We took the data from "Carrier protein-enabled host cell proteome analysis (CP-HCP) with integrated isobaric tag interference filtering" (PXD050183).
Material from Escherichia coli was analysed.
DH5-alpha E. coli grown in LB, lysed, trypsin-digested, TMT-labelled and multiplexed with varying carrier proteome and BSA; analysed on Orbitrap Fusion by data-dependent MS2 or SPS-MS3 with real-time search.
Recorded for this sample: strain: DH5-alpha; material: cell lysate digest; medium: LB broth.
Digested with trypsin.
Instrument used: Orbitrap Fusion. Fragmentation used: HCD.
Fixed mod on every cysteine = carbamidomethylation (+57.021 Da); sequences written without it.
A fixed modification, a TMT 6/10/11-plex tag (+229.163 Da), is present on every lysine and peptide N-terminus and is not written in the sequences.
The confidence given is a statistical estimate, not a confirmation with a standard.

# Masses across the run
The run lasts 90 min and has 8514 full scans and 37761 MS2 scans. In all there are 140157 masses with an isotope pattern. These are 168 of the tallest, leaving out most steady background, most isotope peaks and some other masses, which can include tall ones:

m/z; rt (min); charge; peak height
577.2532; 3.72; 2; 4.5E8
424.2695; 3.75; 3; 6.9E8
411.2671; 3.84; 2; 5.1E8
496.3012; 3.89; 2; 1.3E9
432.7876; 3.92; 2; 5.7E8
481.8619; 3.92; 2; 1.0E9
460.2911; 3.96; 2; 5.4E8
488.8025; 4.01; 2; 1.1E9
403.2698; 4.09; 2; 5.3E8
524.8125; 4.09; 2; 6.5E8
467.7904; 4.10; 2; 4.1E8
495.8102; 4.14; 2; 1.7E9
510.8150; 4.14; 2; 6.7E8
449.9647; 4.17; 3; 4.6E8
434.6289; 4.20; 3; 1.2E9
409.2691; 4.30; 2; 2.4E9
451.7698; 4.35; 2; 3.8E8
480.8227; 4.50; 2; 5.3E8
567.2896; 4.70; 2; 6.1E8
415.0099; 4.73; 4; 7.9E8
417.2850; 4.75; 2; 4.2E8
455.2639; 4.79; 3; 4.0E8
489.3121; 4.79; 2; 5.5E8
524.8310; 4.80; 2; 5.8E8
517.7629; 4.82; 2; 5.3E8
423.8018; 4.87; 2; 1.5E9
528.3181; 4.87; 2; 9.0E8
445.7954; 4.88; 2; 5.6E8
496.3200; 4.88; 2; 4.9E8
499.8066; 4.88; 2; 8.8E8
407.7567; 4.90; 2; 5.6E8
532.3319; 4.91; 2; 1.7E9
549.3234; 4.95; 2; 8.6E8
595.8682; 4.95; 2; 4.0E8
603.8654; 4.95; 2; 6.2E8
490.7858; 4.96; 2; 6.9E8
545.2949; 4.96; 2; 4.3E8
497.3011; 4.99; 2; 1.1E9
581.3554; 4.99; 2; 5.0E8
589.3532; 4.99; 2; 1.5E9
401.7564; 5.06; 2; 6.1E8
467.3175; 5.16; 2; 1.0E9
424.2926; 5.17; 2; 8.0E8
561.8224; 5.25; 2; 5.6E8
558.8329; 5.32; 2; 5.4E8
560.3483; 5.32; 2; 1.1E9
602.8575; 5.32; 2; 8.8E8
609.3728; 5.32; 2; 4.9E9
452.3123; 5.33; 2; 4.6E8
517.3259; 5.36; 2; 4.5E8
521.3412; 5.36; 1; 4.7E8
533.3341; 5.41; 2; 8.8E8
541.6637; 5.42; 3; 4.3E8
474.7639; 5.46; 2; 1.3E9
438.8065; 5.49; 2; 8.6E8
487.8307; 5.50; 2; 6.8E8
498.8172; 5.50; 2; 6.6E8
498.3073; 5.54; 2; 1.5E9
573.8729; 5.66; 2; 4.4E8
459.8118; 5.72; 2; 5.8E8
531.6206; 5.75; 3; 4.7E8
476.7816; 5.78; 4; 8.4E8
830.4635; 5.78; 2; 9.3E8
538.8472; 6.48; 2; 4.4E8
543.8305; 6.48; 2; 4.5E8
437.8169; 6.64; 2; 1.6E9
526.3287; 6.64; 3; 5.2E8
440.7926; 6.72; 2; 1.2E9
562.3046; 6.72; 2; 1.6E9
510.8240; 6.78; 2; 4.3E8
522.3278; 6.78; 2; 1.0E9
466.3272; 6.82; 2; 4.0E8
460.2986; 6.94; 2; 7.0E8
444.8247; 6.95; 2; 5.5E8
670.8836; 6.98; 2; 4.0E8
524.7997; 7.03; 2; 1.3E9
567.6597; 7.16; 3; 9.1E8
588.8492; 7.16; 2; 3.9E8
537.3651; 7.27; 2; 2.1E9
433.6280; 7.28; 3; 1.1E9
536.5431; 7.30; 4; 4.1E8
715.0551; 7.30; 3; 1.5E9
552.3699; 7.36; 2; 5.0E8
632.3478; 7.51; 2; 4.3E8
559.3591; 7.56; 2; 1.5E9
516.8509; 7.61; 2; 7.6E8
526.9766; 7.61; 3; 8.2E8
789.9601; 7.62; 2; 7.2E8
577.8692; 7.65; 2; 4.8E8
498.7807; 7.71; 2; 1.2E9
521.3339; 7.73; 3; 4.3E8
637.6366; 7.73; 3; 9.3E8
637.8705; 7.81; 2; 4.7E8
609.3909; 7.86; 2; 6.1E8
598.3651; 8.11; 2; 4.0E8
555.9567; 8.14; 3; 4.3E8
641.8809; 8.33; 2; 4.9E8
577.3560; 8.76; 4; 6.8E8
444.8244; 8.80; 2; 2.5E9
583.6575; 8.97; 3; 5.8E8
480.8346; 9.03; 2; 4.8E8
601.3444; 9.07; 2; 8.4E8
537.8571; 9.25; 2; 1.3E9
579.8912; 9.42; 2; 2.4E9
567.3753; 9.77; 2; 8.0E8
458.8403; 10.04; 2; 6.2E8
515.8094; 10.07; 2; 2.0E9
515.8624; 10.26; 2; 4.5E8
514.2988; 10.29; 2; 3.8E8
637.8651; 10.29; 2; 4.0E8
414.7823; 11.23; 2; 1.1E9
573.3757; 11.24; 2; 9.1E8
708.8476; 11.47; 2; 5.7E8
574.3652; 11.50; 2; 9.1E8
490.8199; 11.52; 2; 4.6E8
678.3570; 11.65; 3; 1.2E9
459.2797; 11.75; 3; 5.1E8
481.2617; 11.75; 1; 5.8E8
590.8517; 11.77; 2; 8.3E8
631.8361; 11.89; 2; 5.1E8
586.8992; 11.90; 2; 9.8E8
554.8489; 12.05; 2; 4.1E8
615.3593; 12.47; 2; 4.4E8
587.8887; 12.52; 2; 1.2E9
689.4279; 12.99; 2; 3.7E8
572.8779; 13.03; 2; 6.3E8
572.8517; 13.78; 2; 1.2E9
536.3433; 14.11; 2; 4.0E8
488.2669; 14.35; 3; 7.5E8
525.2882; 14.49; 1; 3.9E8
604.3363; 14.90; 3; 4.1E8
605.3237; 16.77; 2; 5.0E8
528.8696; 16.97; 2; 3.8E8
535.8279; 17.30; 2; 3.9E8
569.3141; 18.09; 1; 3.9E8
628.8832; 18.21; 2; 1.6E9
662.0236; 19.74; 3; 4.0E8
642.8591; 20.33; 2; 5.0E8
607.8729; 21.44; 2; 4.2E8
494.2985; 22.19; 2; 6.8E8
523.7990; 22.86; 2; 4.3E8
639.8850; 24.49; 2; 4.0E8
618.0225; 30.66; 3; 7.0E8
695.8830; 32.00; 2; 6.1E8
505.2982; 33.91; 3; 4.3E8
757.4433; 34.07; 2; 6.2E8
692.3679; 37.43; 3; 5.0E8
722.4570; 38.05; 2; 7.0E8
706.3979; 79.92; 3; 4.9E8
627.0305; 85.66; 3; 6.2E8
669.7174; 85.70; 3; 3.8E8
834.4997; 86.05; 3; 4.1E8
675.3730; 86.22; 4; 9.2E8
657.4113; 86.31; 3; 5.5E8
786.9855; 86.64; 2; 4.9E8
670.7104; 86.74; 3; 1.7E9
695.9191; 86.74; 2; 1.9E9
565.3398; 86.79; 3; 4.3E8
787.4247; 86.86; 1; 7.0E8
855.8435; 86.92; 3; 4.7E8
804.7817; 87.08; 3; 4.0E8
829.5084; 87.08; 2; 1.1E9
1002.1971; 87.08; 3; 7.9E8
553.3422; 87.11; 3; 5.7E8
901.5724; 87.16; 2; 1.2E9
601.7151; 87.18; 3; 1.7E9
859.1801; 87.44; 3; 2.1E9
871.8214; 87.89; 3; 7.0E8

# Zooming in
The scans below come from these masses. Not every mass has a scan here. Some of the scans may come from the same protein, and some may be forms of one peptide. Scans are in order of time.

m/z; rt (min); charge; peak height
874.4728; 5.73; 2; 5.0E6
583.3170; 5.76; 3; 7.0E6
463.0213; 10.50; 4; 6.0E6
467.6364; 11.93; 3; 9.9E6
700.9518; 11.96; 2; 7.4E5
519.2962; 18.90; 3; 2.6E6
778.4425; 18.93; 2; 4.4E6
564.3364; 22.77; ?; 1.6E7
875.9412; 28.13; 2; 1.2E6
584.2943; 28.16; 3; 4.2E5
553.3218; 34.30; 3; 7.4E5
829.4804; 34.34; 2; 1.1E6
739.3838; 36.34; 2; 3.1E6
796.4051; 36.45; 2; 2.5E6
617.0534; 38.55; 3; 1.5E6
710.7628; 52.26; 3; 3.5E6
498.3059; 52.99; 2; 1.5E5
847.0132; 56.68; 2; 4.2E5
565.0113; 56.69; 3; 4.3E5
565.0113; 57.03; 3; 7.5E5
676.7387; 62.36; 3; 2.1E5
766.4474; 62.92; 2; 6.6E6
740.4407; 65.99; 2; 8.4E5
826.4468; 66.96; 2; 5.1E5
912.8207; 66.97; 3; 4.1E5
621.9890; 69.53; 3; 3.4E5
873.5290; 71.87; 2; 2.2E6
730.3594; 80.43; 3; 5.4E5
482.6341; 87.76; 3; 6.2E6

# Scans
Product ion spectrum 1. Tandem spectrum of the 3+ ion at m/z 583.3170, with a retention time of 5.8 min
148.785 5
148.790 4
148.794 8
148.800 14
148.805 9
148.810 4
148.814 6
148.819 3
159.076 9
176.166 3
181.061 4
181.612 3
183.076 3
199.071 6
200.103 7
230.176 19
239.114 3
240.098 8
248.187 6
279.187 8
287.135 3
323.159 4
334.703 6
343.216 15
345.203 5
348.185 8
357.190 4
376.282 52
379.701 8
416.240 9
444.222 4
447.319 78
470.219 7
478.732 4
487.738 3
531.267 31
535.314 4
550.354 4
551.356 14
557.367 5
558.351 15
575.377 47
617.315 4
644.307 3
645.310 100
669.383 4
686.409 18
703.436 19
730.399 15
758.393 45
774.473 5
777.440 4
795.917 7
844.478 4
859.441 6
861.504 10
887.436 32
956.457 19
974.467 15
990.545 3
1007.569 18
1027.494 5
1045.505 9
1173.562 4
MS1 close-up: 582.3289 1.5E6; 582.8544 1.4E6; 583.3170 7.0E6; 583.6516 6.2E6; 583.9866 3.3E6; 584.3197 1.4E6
Match: DADNLESAQQAK
Conf.: 0.99
From: Cyclopropane-fatty-acyl-phospholipid synthase (cfa, P0A9H7)
Assigned peaks:
mz,ion
376.28,y1
447.32,y2
575.38,y3
703.44,y4
774.47,y5
861.50,y6
990.55,y7
345.20,b1
416.24,b2
531.27,b3
645.31,b4
758.39,b5
887.44,b6
974.47,b7
1045.51,b8
1173.56,b9
557.37,y3-H2O
558.35,y3-NH3
686.41,y4-NH3
844.48,y6-NH3
956.46,b7-H2O
1027.49,b8-H2O
617.32,a4
730.40,a5
859.44,a6
159.08,internal SA
200.10,internal AQ
287.14,internal SAQ

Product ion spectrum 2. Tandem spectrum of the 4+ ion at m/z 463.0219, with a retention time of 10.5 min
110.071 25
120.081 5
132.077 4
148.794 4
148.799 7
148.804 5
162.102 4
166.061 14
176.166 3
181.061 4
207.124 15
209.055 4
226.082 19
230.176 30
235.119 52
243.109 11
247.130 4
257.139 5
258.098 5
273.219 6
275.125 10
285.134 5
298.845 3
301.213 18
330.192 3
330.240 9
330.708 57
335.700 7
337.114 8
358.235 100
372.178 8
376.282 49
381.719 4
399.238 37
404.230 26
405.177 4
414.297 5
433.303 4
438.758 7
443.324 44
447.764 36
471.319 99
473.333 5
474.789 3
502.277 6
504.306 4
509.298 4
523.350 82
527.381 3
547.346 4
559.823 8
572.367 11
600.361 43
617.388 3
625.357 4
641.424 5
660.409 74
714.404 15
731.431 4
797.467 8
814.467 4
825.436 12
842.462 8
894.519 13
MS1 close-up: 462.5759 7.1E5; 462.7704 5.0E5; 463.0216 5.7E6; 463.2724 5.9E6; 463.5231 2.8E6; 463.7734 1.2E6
Match: AGLENQLPHHFK
Conf.: 0.99
From: Cyclopropane-fatty-acyl-phospholipid synthase (cfa, P0A9H7)
Assigned peaks:
mz,ion
376.28,y1
523.35,y2
660.41,y3
330.71,y3++
797.47,y4
399.24,y4++
894.52,y5
447.76,y5++
298.85,y5+++
504.31,y6++
625.36,y8++
301.21,b1
358.24,b2
471.32,b3
600.36,b4
714.40,b5
842.46,b6
559.82,y7-NH3++
825.44,b6-NH3
273.22,a1
330.24,a2
443.32,a3
572.37,a4
814.47,a6
207.12,internal PH-CO
235.12,internal PH
243.11,internal NQ
247.13,internal HH-CO
257.14,internal HF-CO
275.13,internal HH
285.13,internal HF
372.18,internal PHH
110.07,imm. H
120.08,imm. F

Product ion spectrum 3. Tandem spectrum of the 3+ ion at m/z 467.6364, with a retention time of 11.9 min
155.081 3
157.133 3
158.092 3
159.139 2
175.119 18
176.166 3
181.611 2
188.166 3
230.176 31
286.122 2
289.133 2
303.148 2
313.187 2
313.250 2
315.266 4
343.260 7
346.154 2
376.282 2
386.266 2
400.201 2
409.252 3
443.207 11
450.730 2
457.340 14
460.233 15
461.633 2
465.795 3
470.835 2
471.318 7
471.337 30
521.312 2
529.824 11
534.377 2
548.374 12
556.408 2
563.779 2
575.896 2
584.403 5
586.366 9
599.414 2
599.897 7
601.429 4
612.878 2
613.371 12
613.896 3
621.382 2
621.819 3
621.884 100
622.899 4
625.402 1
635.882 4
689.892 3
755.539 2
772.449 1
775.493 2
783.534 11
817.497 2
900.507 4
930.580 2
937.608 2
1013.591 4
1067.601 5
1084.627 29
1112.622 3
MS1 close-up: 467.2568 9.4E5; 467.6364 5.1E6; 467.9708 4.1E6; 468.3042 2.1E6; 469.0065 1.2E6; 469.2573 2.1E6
Match: LQLKPGMR
Conf.: 0.99
From: Cyclopropane-fatty-acyl-phospholipid synthase (cfa, P0A9H7)
Assigned peaks:
mz,ion
175.12,y1
460.23,y4
817.50,y5
409.25,y5++
930.58,y6
465.80,y6++
529.82,y7++
343.26,b1
471.32,b2
584.40,b3
471.34,b4++
548.37,b6++
613.90,b7++
158.09,y1-NH3
289.13,y2-NH3
346.15,y3-NH3
443.21,y4-NH3
521.31,y7-NH3++
315.27,a1
556.41,a3
461.63,p-H2O+++
286.12,internal PGM
599.41,internal QLK

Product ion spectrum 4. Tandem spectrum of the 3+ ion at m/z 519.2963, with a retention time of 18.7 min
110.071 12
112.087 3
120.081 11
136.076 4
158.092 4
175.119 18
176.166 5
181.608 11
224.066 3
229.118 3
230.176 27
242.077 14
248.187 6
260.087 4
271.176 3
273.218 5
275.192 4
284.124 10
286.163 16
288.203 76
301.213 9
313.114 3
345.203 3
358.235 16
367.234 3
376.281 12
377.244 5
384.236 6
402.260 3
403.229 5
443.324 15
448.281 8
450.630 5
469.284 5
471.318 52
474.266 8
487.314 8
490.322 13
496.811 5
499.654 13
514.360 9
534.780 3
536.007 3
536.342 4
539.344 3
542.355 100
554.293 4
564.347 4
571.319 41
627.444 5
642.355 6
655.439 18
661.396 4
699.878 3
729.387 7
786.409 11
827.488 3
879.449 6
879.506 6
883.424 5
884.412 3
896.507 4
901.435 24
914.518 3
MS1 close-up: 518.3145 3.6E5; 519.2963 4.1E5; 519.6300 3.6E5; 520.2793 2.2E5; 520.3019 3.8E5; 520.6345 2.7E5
Match: AGIAIN(deam)GSAPADIR
Conf.: 0.99
From: Cyclopropane-fatty-acyl-phospholipid synthase (cfa, P0A9H7)
Assigned peaks:
mz,ion
175.12,y1
288.20,y2
403.23,y3
474.27,y4
571.32,y5
286.16,y5++
642.36,y6
729.39,y7
786.41,y8
901.44,y9
655.44,b5
827.49,b7
914.52,b8
158.09,y1-NH3
271.18,y2-NH3
554.29,y5-NH3
883.42,y9-H2O
884.41,y9-NH3
896.51,b8-H2O
229.12,internal IN(deam)
242.08,internal N(deam)GS-H2O
260.09,internal N(deam)GS
284.12,internal PAD
112.09,imm. R-NH3

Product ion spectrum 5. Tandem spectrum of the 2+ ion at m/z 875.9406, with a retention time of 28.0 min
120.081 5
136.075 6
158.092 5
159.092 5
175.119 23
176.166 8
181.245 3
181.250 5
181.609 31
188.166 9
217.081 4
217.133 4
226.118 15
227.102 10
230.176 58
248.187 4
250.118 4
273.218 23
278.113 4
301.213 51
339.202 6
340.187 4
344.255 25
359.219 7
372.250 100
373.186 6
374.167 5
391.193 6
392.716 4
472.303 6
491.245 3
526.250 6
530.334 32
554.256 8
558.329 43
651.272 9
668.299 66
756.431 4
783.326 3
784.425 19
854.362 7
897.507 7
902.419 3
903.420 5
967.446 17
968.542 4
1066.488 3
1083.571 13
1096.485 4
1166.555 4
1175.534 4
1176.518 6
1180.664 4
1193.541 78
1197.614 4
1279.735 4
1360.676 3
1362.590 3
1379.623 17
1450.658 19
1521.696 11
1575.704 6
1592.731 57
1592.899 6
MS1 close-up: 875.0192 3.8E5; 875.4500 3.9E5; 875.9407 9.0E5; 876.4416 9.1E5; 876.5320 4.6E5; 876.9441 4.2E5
Match: AAWPEIADNYSER
Conf.: 0.99
From: Cyclopropane-fatty-acyl-phospholipid synthase (cfa, P0A9H7)
Assigned peaks:
mz,ion
175.12,y1
391.19,y3
554.26,y4
668.30,y5
783.33,y6
854.36,y7
967.45,y8
1096.49,y9
1193.54,y10
1379.62,y11
1450.66,y12
372.25,b2
558.33,b3
784.43,b5
897.51,b6
968.54,b7
1083.57,b8
1197.61,b9
1360.68,b10
158.09,y1-NH3
373.19,y3-H2O
374.17,y3-NH3
651.27,y5-NH3
1175.53,y10-H2O
1176.52,y10-NH3
1362.59,y11-NH3
530.33,a3
217.08,internal SE
227.10,internal PE
250.12,internal NY-CO
278.11,internal NY
340.19,internal PEI
526.25,internal PEIAD
136.08,imm. Y
159.09,imm. W

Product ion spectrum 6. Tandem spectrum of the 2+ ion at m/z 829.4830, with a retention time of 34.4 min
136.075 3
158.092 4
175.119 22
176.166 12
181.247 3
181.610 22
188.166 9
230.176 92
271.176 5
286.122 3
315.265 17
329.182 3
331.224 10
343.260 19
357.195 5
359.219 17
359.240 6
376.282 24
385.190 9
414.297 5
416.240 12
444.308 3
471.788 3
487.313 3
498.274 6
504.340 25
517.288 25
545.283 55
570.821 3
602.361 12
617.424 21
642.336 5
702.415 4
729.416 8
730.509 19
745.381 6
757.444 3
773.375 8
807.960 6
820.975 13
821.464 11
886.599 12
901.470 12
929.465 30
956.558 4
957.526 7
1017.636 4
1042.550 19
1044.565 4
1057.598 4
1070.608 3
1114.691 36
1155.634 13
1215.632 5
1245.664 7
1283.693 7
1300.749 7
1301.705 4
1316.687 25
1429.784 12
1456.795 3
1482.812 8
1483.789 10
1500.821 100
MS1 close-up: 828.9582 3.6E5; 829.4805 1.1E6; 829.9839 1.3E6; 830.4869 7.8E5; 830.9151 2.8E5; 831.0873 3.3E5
Match: LATGANALDTAAAIR
Conf.: 0.90
From: Multidrug efflux pump subunit AcrB (acrB, P31224)
Assigned peaks:
mz,ion
175.12,y1
359.24,y3
602.36,y6
343.26,b1
414.30,b2
757.44,b6
158.09,y1-NH3
271.18,y2-NH3
315.27,a1
820.98,p-NH3++
Apparently also in the isolation window: EGEPMGVIIQK [z=2] - y4 730.51, b5 773.38, y6 886.60, b7 929.47, y7 1017.64, b8 1042.55, y8 1114.69, b9 1155.63, b10 1283.69, y10 1300.75

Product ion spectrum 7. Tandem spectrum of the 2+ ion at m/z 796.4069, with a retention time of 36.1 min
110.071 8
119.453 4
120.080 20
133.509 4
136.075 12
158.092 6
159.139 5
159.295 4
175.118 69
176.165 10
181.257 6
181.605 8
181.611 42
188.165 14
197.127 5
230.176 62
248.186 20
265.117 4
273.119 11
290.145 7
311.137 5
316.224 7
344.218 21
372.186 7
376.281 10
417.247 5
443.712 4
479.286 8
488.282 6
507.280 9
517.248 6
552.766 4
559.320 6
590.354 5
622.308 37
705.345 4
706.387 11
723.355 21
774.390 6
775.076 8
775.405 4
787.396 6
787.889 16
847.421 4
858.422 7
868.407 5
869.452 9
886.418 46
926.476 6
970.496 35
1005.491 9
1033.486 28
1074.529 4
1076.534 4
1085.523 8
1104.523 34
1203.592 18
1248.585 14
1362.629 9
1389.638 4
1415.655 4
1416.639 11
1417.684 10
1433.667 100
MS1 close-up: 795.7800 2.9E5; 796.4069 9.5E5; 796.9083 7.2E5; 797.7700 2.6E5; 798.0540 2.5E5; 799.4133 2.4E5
Match: NYDTYFAVVDR
Conf.: 0.99
From: Cyclopropane-fatty-acyl-phospholipid synthase (cfa, P0A9H7)
Assigned peaks:
mz,ion
175.12,y1
290.15,y2
488.28,y4
559.32,y5
706.39,y6
869.45,y7
970.50,y8
1085.52,y9
1248.59,y10
344.22,b1
507.28,b2
622.31,b3
723.36,b4
886.42,b5
1033.49,b6
1104.52,b7
1203.59,b8
1417.68,b10
158.09,y1-NH3
273.12,y2-NH3
372.19,y3-NH3
705.35,b4-H2O
868.41,b5-H2O
316.22,a1
479.29,a2
858.42,a5
1005.49,a6
787.40,p-H2O++
787.89,p-NH3++
265.12,internal TY
311.14,internal YF
417.25,internal FAVV
120.08,imm. F
136.08,imm. Y

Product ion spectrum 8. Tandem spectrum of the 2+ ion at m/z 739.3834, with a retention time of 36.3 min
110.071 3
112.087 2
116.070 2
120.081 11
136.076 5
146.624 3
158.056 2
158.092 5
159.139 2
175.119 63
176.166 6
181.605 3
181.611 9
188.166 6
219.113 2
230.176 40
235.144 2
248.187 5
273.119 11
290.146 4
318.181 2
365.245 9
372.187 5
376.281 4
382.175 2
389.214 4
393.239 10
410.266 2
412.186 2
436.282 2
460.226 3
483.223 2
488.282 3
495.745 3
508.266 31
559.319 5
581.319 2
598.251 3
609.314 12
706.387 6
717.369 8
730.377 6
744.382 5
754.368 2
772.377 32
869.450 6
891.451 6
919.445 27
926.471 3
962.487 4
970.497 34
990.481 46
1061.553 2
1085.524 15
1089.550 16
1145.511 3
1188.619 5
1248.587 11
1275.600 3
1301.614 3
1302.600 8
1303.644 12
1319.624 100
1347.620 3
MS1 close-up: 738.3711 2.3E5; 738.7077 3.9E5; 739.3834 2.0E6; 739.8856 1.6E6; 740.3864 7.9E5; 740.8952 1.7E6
Relative to scan 7, the neutral mass is about 114.05 Da lighter. The peaks in common include that scan's y1, y2, y4, y5, y6, y7, y8 and y9. Moved by the same mass: scan 7's b2 to 393.24 (b1 here), b3 to 508.27 (b2 here), b4 to 609.31 (b3 here), b5 to 772.38 (b4 here), b6 to 919.45 (b5 here).
Match: YDTYFAVVDR
Conf.: 0.99
From: Cyclopropane-fatty-acyl-phospholipid synthase (cfa, P0A9H7)
Assigned peaks:
mz,ion
175.12,y1
290.15,y2
389.21,y3
488.28,y4
559.32,y5
706.39,y6
869.45,y7
970.50,y8
1085.52,y9
393.24,b1
508.27,b2
609.31,b3
772.38,b4
919.45,b5
990.48,b6
1089.55,b7
1188.62,b8
1303.64,b9
158.09,y1-NH3
273.12,y2-NH3
372.19,y3-NH3
754.37,b4-H2O
365.25,a1
581.32,a3
744.38,a4
891.45,a5
962.49,a6
1061.55,a7
730.38,p-H2O++
219.11,internal FA
318.18,internal FAV
382.18,internal YFA
412.19,internal TYF
483.22,internal TYFA
112.09,imm. R-NH3
120.08,imm. F
136.08,imm. Y

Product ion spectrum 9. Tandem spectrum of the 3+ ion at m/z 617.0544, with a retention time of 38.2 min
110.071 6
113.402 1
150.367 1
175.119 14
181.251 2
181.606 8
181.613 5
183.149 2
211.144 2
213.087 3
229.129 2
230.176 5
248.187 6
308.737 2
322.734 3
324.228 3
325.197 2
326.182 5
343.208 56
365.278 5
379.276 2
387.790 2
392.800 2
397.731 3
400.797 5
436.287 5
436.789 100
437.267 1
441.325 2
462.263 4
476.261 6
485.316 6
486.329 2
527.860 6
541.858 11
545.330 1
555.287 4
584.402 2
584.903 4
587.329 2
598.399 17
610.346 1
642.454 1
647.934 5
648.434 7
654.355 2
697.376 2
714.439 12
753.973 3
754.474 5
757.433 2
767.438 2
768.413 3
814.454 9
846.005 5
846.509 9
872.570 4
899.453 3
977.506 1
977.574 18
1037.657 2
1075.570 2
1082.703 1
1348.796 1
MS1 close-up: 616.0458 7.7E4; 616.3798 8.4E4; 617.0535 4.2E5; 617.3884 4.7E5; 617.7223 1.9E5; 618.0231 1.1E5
Match: GKIDPILVPDPAR
Conf.: 0.99
From: UDP-N-acetylmuramate--L-alanine ligase (murC, P17952)
Assigned peaks:
mz,ion
175.12,y1
343.21,y3
555.29,y5
654.36,y6
767.44,y7
977.57,y9
322.73,b2++
379.28,b3++
872.57,b4
436.79,b4++
485.32,b5++
1082.70,b6
541.86,b6++
598.40,b7++
647.93,b8++
753.97,b10++
229.13,y2-NH3
326.18,y3-NH3
1075.57,y10-NH3
183.15,internal PI-CO
211.14,internal PI
213.09,internal DP
324.23,internal PIL
648.43,b8++ isotope
754.47,b10++ isotope

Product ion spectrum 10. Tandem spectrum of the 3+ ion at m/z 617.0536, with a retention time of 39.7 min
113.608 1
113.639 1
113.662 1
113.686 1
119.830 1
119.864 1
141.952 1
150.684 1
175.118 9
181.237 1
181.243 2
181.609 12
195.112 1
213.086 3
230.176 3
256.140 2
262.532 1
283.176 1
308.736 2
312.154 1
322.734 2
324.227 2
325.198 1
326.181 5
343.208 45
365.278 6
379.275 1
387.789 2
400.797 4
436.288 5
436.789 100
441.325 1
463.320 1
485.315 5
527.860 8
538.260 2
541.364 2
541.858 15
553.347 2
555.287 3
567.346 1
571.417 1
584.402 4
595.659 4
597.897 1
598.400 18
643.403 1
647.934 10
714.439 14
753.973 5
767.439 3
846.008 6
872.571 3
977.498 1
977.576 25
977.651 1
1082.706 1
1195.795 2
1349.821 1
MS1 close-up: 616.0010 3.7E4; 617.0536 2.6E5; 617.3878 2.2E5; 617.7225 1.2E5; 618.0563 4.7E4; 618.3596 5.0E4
Same precursor as scan 9, but 2 min later. The peaks in common include scan 9's b7++, b8++, b10++, y1, y3, y5, y7 and y9.
Match: GKIDPILVPDPAR
Conf.: 0.99
From: UDP-N-acetylmuramate--L-alanine ligase (murC, P17952)
Assigned peaks:
mz,ion
175.12,y1
343.21,y3
555.29,y5
767.44,y7
977.58,y9
322.73,b2++
379.28,b3++
872.57,b4
436.79,b4++
485.32,b5++
1082.71,b6
541.86,b6++
1195.80,b7
598.40,b7++
647.93,b8++
753.97,b10++
326.18,y3-NH3
538.26,y5-NH3

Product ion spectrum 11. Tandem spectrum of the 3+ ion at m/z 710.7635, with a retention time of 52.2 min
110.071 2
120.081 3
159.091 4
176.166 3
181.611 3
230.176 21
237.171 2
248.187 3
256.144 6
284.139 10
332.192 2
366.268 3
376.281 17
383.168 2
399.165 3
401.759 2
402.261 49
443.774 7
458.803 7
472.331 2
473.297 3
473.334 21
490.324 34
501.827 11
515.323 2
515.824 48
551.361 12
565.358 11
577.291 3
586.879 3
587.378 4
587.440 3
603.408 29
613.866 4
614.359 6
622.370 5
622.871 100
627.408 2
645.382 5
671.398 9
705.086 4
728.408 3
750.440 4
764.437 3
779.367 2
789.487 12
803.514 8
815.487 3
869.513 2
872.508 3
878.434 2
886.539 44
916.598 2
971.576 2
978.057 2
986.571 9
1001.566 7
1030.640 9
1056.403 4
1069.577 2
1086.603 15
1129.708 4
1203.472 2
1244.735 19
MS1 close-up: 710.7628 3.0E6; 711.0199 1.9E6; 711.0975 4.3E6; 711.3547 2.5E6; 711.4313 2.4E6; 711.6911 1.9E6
Match: KTDLNVDPWINK
Conf.: 0.99
From: Cyclopropane-fatty-acyl-phospholipid synthase (cfa, P0A9H7)
Assigned peaks:
mz,ion
376.28,y1
490.32,y2
603.41,y3
789.49,y4
886.54,y5
443.77,y5++
1001.57,y6
587.44,b1
803.51,b3
402.26,b3++
916.60,b4
458.80,b4++
1030.64,b5
515.82,b5++
1129.71,b6
565.36,b6++
1244.74,b7
622.87,b7++
671.40,b8++
764.44,b9++
473.30,y2-NH3
869.51,y5-NH3
613.87,b7-H2O++
614.36,b7-NH3++
705.09,p-NH3+++
159.09,imm. W

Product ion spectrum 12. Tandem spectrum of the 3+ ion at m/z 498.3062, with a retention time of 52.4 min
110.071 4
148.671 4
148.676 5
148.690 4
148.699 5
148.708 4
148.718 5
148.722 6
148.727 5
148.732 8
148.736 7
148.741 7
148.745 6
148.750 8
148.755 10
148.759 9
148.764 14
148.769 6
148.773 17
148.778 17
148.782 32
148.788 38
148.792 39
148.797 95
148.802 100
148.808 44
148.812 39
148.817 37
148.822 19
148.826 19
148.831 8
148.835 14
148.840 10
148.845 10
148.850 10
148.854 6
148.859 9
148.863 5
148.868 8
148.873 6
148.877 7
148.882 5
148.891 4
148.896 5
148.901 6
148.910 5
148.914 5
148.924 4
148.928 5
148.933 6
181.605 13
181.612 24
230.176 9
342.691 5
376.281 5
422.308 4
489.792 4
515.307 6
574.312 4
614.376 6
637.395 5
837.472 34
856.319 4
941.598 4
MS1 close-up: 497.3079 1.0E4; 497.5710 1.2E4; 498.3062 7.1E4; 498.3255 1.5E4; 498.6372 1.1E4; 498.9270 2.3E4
Match: none found

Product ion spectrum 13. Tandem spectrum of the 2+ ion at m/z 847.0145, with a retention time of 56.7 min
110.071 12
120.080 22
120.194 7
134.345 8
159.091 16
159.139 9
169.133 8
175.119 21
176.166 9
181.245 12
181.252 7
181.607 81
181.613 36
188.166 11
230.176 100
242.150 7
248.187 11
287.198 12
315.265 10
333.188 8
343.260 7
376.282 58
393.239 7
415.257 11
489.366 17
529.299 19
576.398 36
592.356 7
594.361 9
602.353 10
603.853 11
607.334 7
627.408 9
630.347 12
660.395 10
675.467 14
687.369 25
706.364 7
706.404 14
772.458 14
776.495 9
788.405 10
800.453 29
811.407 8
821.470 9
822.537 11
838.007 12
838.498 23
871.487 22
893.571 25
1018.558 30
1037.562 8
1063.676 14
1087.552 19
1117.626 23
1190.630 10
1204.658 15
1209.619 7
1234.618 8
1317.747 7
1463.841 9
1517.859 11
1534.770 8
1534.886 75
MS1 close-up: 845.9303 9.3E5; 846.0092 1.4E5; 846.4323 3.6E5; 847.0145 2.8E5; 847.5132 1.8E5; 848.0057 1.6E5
Match: GQNTGIAFVSLK
Conf.: 0.99
From: Multidrug efflux pump subunit AcrB (acrB, P31224)
Assigned peaks:
mz,ion
376.28,y1
489.37,y2
576.40,y3
675.47,y4
822.54,y5
893.57,y6
1063.68,y8
287.20,b1
415.26,b2
529.30,b3
630.35,b4
687.37,b5
800.45,b6
871.49,b7
1018.56,b8
1117.63,b9
1204.66,b10
1317.75,b11
602.35,a4
772.46,a6
838.01,p-H2O++
838.50,p-NH3++
242.15,internal GIA
120.08,imm. F

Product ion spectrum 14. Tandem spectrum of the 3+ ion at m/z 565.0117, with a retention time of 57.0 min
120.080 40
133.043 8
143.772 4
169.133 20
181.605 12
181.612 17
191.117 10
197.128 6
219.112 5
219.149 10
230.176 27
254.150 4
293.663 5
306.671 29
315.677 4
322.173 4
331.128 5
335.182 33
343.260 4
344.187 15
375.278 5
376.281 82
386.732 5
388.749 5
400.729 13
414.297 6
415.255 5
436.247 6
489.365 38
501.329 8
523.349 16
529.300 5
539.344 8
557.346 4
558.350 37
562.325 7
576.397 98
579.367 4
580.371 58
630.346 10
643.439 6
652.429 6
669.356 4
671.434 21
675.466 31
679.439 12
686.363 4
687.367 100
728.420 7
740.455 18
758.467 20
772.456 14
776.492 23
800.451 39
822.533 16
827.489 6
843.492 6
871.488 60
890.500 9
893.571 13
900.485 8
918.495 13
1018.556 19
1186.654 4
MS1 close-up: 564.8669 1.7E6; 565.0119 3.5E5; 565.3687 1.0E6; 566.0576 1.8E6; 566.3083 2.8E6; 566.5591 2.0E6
Same neutral mass as scan 13, at another charge and at about the same time. Recurring here: that scan's b7, b8, y1, y2, y3, y4, y5 and y6.
Match: GQNTGIAFVSLK
Conf.: 0.99
From: Multidrug efflux pump subunit AcrB (acrB, P31224)
Assigned peaks:
mz,ion
376.28,y1
489.37,y2
576.40,y3
675.47,y4
822.53,y5
893.57,y6
415.26,b2
529.30,b3
630.35,b4
687.37,b5
800.45,b6
871.49,b7
1018.56,b8
669.36,b5-H2O
1186.65,b10-H2O
772.46,a6
843.49,a7
120.08,imm. F

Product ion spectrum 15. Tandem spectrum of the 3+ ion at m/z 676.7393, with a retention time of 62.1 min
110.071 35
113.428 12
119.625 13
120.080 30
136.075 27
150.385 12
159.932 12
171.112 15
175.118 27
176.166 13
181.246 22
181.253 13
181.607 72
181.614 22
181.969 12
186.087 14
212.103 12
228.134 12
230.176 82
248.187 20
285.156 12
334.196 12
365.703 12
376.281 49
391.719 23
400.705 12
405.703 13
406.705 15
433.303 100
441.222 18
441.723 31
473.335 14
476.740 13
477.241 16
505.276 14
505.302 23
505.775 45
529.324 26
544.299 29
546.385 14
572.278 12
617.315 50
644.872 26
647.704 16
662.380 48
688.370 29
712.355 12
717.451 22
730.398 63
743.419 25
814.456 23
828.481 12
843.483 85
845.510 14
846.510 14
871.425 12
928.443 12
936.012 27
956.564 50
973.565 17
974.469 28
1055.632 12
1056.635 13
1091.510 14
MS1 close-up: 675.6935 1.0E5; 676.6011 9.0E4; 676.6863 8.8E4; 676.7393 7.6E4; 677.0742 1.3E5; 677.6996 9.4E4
Match: TGNDLILVQGAGNIGK
Conf.: 0.99
From: UDP-N-acetylmuramate--L-alanine ligase (murC, P17952)
Assigned peaks:
mz,ion
376.28,y1
433.30,y2
546.39,y3
717.45,y5
845.51,y7
973.57,y8
617.32,b4
730.40,b5
843.48,b6
956.56,b7
1055.63,b8
828.48,y7-NH3
186.09,internal GAG
285.16,internal VQG
846.51,y7 isotope
1056.64,b8 isotope

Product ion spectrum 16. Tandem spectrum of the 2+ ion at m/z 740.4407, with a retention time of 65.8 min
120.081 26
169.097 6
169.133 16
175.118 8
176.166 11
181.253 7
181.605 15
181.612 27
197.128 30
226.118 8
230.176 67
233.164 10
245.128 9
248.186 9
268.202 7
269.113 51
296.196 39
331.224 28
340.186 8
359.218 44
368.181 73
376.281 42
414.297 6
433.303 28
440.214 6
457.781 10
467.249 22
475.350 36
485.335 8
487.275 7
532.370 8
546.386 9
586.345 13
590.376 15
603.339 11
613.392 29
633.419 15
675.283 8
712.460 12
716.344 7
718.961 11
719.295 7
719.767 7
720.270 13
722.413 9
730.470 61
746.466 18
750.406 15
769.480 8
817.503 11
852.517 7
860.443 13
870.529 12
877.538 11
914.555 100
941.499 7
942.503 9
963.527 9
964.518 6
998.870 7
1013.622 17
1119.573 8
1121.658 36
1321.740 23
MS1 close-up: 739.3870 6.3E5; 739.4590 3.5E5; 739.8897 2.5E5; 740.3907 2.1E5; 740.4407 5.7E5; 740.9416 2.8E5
Match: EPFFPSGLK
Conf.: 0.99
From: Multidrug efflux pump subunit AcrB (acrB, P31224)
Assigned peaks:
mz,ion
376.28,y1
546.39,y3
633.42,y4
730.47,y5
877.54,y6
1121.66,y8
359.22,b1
603.34,b3
750.41,b4
712.46,y5-H2O
331.22,a1
722.41,a4
120.08,imm. F

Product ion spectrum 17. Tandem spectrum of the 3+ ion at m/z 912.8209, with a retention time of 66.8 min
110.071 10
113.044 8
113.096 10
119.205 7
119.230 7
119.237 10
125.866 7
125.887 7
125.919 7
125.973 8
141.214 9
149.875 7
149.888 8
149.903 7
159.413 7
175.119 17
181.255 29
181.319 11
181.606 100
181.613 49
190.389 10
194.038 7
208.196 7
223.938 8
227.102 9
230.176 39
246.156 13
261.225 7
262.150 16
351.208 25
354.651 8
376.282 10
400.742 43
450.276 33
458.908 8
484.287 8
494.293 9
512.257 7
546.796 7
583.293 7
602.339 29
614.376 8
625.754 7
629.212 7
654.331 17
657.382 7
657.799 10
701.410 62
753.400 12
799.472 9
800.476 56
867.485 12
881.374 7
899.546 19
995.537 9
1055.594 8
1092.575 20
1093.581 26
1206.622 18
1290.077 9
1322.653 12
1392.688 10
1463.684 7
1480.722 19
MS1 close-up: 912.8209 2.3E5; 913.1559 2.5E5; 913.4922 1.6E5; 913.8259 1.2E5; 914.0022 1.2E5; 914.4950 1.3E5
Match: DASVVVVSSAISADNPEIVAAHEAR
Conf.: 0.99
From: UDP-N-acetylmuramate--L-alanine ligase (murC, P17952)
Assigned peaks:
mz,ion
175.12,y1
246.16,y2
512.26,y4
583.29,y5
654.33,y6
753.40,y7
995.54,y9
1092.58,y10
546.80,y10++
1206.62,y11
1392.69,y13
602.34,b4
701.41,b5
800.48,b6
899.55,b7
1055.59,b9-H2O
110.07,imm. H
1093.58,y10 isotope

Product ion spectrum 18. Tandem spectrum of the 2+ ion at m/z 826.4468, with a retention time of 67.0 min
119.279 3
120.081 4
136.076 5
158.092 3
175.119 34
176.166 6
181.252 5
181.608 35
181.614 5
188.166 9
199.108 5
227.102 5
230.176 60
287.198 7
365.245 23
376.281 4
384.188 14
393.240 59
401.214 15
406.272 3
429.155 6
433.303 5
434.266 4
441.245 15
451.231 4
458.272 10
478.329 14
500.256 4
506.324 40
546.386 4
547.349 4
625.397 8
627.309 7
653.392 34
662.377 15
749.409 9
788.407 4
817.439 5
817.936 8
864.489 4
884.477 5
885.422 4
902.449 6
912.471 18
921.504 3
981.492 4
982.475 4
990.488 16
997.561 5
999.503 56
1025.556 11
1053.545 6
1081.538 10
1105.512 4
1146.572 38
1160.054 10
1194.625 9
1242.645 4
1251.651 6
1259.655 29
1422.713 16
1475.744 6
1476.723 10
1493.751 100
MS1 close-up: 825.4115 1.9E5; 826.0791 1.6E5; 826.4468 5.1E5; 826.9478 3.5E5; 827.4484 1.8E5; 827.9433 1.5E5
Match: YIFPNGCLPSVR
Conf.: 0.99
From: Cyclopropane-fatty-acyl-phospholipid synthase (cfa, P0A9H7)
Assigned peaks:
mz,ion
175.12,y1
458.27,y4
788.41,y7
902.45,y8
999.50,y9
500.26,y9++
1146.57,y10
1259.66,y11
506.32,b2
653.39,b3
864.49,b5
921.50,b6
1081.54,b7
1194.63,b8
158.09,y1-NH3
441.25,y4-NH3
885.42,y8-NH3
981.49,y9-H2O
982.48,y9-NH3
478.33,a2
625.40,a3
1053.55,a7
817.44,p-H2O++
817.94,p-NH3++
429.16,internal PNGC
120.08,imm. F
136.08,imm. Y

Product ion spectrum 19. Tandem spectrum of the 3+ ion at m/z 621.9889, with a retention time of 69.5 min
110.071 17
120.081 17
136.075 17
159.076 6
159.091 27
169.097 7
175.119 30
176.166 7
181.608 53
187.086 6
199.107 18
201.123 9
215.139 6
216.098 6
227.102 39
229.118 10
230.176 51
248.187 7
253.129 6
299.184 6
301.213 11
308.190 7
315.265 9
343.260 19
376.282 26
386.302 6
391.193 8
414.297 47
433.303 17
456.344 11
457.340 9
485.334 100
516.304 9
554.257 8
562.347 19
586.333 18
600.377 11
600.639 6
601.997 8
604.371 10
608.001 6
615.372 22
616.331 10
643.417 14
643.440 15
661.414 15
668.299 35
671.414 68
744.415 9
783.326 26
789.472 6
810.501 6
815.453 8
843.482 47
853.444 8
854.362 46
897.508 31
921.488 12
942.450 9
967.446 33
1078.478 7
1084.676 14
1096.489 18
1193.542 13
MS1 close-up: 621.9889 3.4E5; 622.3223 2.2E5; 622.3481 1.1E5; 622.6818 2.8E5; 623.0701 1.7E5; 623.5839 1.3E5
Relative to scan 5, the neutral mass is about 113.08 Da heavier. The peaks in common include scan 5's y3, y4, y5, y6, y7, y8, y9 and y10. Shifted by that mass: that scan's b3 to 671.41 (b4 here), b5 to 897.51 (b6 here).
Match: LAAWPEIADNYSER
Conf.: 0.99
From: Cyclopropane-fatty-acyl-phospholipid synthase (cfa, P0A9H7)
Assigned peaks:
mz,ion
175.12,y1
391.19,y3
554.26,y4
668.30,y5
783.33,y6
854.36,y7
967.45,y8
1096.49,y9
1193.54,y10
671.41,b4
897.51,b6
1078.48,y9-H2O
643.42,a4
199.11,internal PE-CO
227.10,internal PE
136.08,imm. Y
159.09,imm. W

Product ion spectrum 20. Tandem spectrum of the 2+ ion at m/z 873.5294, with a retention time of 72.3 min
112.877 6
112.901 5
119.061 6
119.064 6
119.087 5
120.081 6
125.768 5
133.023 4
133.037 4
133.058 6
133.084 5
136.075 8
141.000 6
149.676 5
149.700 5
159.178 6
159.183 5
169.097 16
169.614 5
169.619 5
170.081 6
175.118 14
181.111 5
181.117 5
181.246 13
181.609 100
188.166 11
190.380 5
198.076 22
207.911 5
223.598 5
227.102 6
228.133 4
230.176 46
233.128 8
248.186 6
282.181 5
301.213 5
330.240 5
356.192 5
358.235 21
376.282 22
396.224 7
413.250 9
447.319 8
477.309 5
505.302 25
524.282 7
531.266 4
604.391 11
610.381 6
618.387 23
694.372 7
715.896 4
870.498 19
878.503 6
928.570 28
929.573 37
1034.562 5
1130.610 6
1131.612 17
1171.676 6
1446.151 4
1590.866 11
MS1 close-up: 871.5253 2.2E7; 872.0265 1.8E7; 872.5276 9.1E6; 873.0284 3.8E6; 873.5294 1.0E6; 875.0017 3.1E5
Match: not identified

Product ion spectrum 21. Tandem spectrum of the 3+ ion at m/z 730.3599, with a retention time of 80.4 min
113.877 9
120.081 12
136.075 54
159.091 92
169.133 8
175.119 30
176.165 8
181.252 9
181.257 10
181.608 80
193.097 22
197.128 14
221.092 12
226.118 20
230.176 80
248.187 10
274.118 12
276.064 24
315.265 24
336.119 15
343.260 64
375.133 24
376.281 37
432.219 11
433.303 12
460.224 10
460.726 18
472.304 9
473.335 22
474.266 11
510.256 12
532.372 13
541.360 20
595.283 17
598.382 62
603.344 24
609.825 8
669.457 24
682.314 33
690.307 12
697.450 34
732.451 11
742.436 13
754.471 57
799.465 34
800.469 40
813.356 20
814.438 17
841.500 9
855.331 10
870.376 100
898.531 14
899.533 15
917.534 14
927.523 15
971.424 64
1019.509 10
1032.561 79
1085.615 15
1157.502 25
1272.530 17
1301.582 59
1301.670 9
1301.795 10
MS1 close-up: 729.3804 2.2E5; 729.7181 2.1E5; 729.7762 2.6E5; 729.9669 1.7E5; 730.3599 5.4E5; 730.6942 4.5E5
Match: LPTGVGYDWTGMSYQER
Conf.: 0.99
From: Multidrug efflux pump subunit AcrB (acrB, P31224)
Assigned peaks:
mz,ion
175.12,y1
432.22,y3
595.28,y4
682.31,y5
813.36,y6
870.38,y7
971.42,y8
1157.50,y9
1272.53,y10
343.26,b1
541.36,b3
598.38,b4
697.45,b5
754.47,b6
917.53,b7
1032.56,b8
1301.67,b10-H2O
315.27,a1
193.10,internal GY-CO
221.09,internal GY
336.12,internal GYD
136.08,imm. Y
159.09,imm. W

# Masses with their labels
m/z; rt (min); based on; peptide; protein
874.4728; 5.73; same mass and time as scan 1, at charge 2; DADNLESAQQAK; cfa
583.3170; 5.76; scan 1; DADNLESAQQAK; cfa
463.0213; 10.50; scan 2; AGLENQLPHHFK; cfa
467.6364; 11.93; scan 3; LQLKPGMR; cfa
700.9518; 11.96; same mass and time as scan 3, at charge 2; LQLKPGMR; cfa
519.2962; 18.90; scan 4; AGIAIN(deam)GSAPADIR; cfa
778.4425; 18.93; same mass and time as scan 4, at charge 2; AGIAIN(deam)GSAPADIR; cfa
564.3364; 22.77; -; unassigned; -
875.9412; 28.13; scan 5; AAWPEIADNYSER; cfa
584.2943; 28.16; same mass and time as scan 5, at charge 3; AAWPEIADNYSER; cfa
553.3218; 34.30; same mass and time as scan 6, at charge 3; LATGANALDTAAAIR; acrB
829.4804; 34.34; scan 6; LATGANALDTAAAIR; acrB
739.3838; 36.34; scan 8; YDTYFAVVDR; cfa
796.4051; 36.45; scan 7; NYDTYFAVVDR; cfa
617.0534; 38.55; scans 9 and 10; GKIDPILVPDPAR; murC
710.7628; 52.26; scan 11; KTDLNVDPWINK; cfa
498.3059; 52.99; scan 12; unassigned; -
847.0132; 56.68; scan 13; GQNTGIAFVSLK; acrB
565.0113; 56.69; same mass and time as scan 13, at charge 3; GQNTGIAFVSLK; acrB
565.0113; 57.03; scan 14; GQNTGIAFVSLK; acrB
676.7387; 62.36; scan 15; TGNDLILVQGAGNIGK; murC
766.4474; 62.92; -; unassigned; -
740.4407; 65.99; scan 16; EPFFPSGLK; acrB
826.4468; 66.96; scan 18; YIFPNGCLPSVR; cfa
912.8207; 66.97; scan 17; DASVVVVSSAISADNPEIVAAHEAR; murC
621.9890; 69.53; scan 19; LAAWPEIADNYSER; cfa
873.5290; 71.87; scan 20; unassigned; -
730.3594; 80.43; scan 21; LPTGVGYDWTGMSYQER; acrB
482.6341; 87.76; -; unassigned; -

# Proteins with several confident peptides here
- Scans 1, 2, 3, 4, 5, 7, 8, 11, 18 and 19: 10 peptides of Cyclopropane-fatty-acyl-phospholipid synthase (cfa, P0A9H7). These scans cover residues 27-40, 82-93, 144-155, 163-170, 245-255, 272-295 and 329-342 of its 382 residues.
- Scans 6, 13, 14, 16 and 21: 4 peptides of Multidrug efflux pump subunit AcrB (acrB, P31224). These scans cover residues 293-307, 314-322, 621-632 and 851-867 of its 1049 residues.
- Scans 9, 10, 15 and 17: 3 peptides of UDP-N-acetylmuramate--L-alanine ligase (murC, P17952). These scans cover residues 78-102, 433-445 and 455-470 of its 491 residues.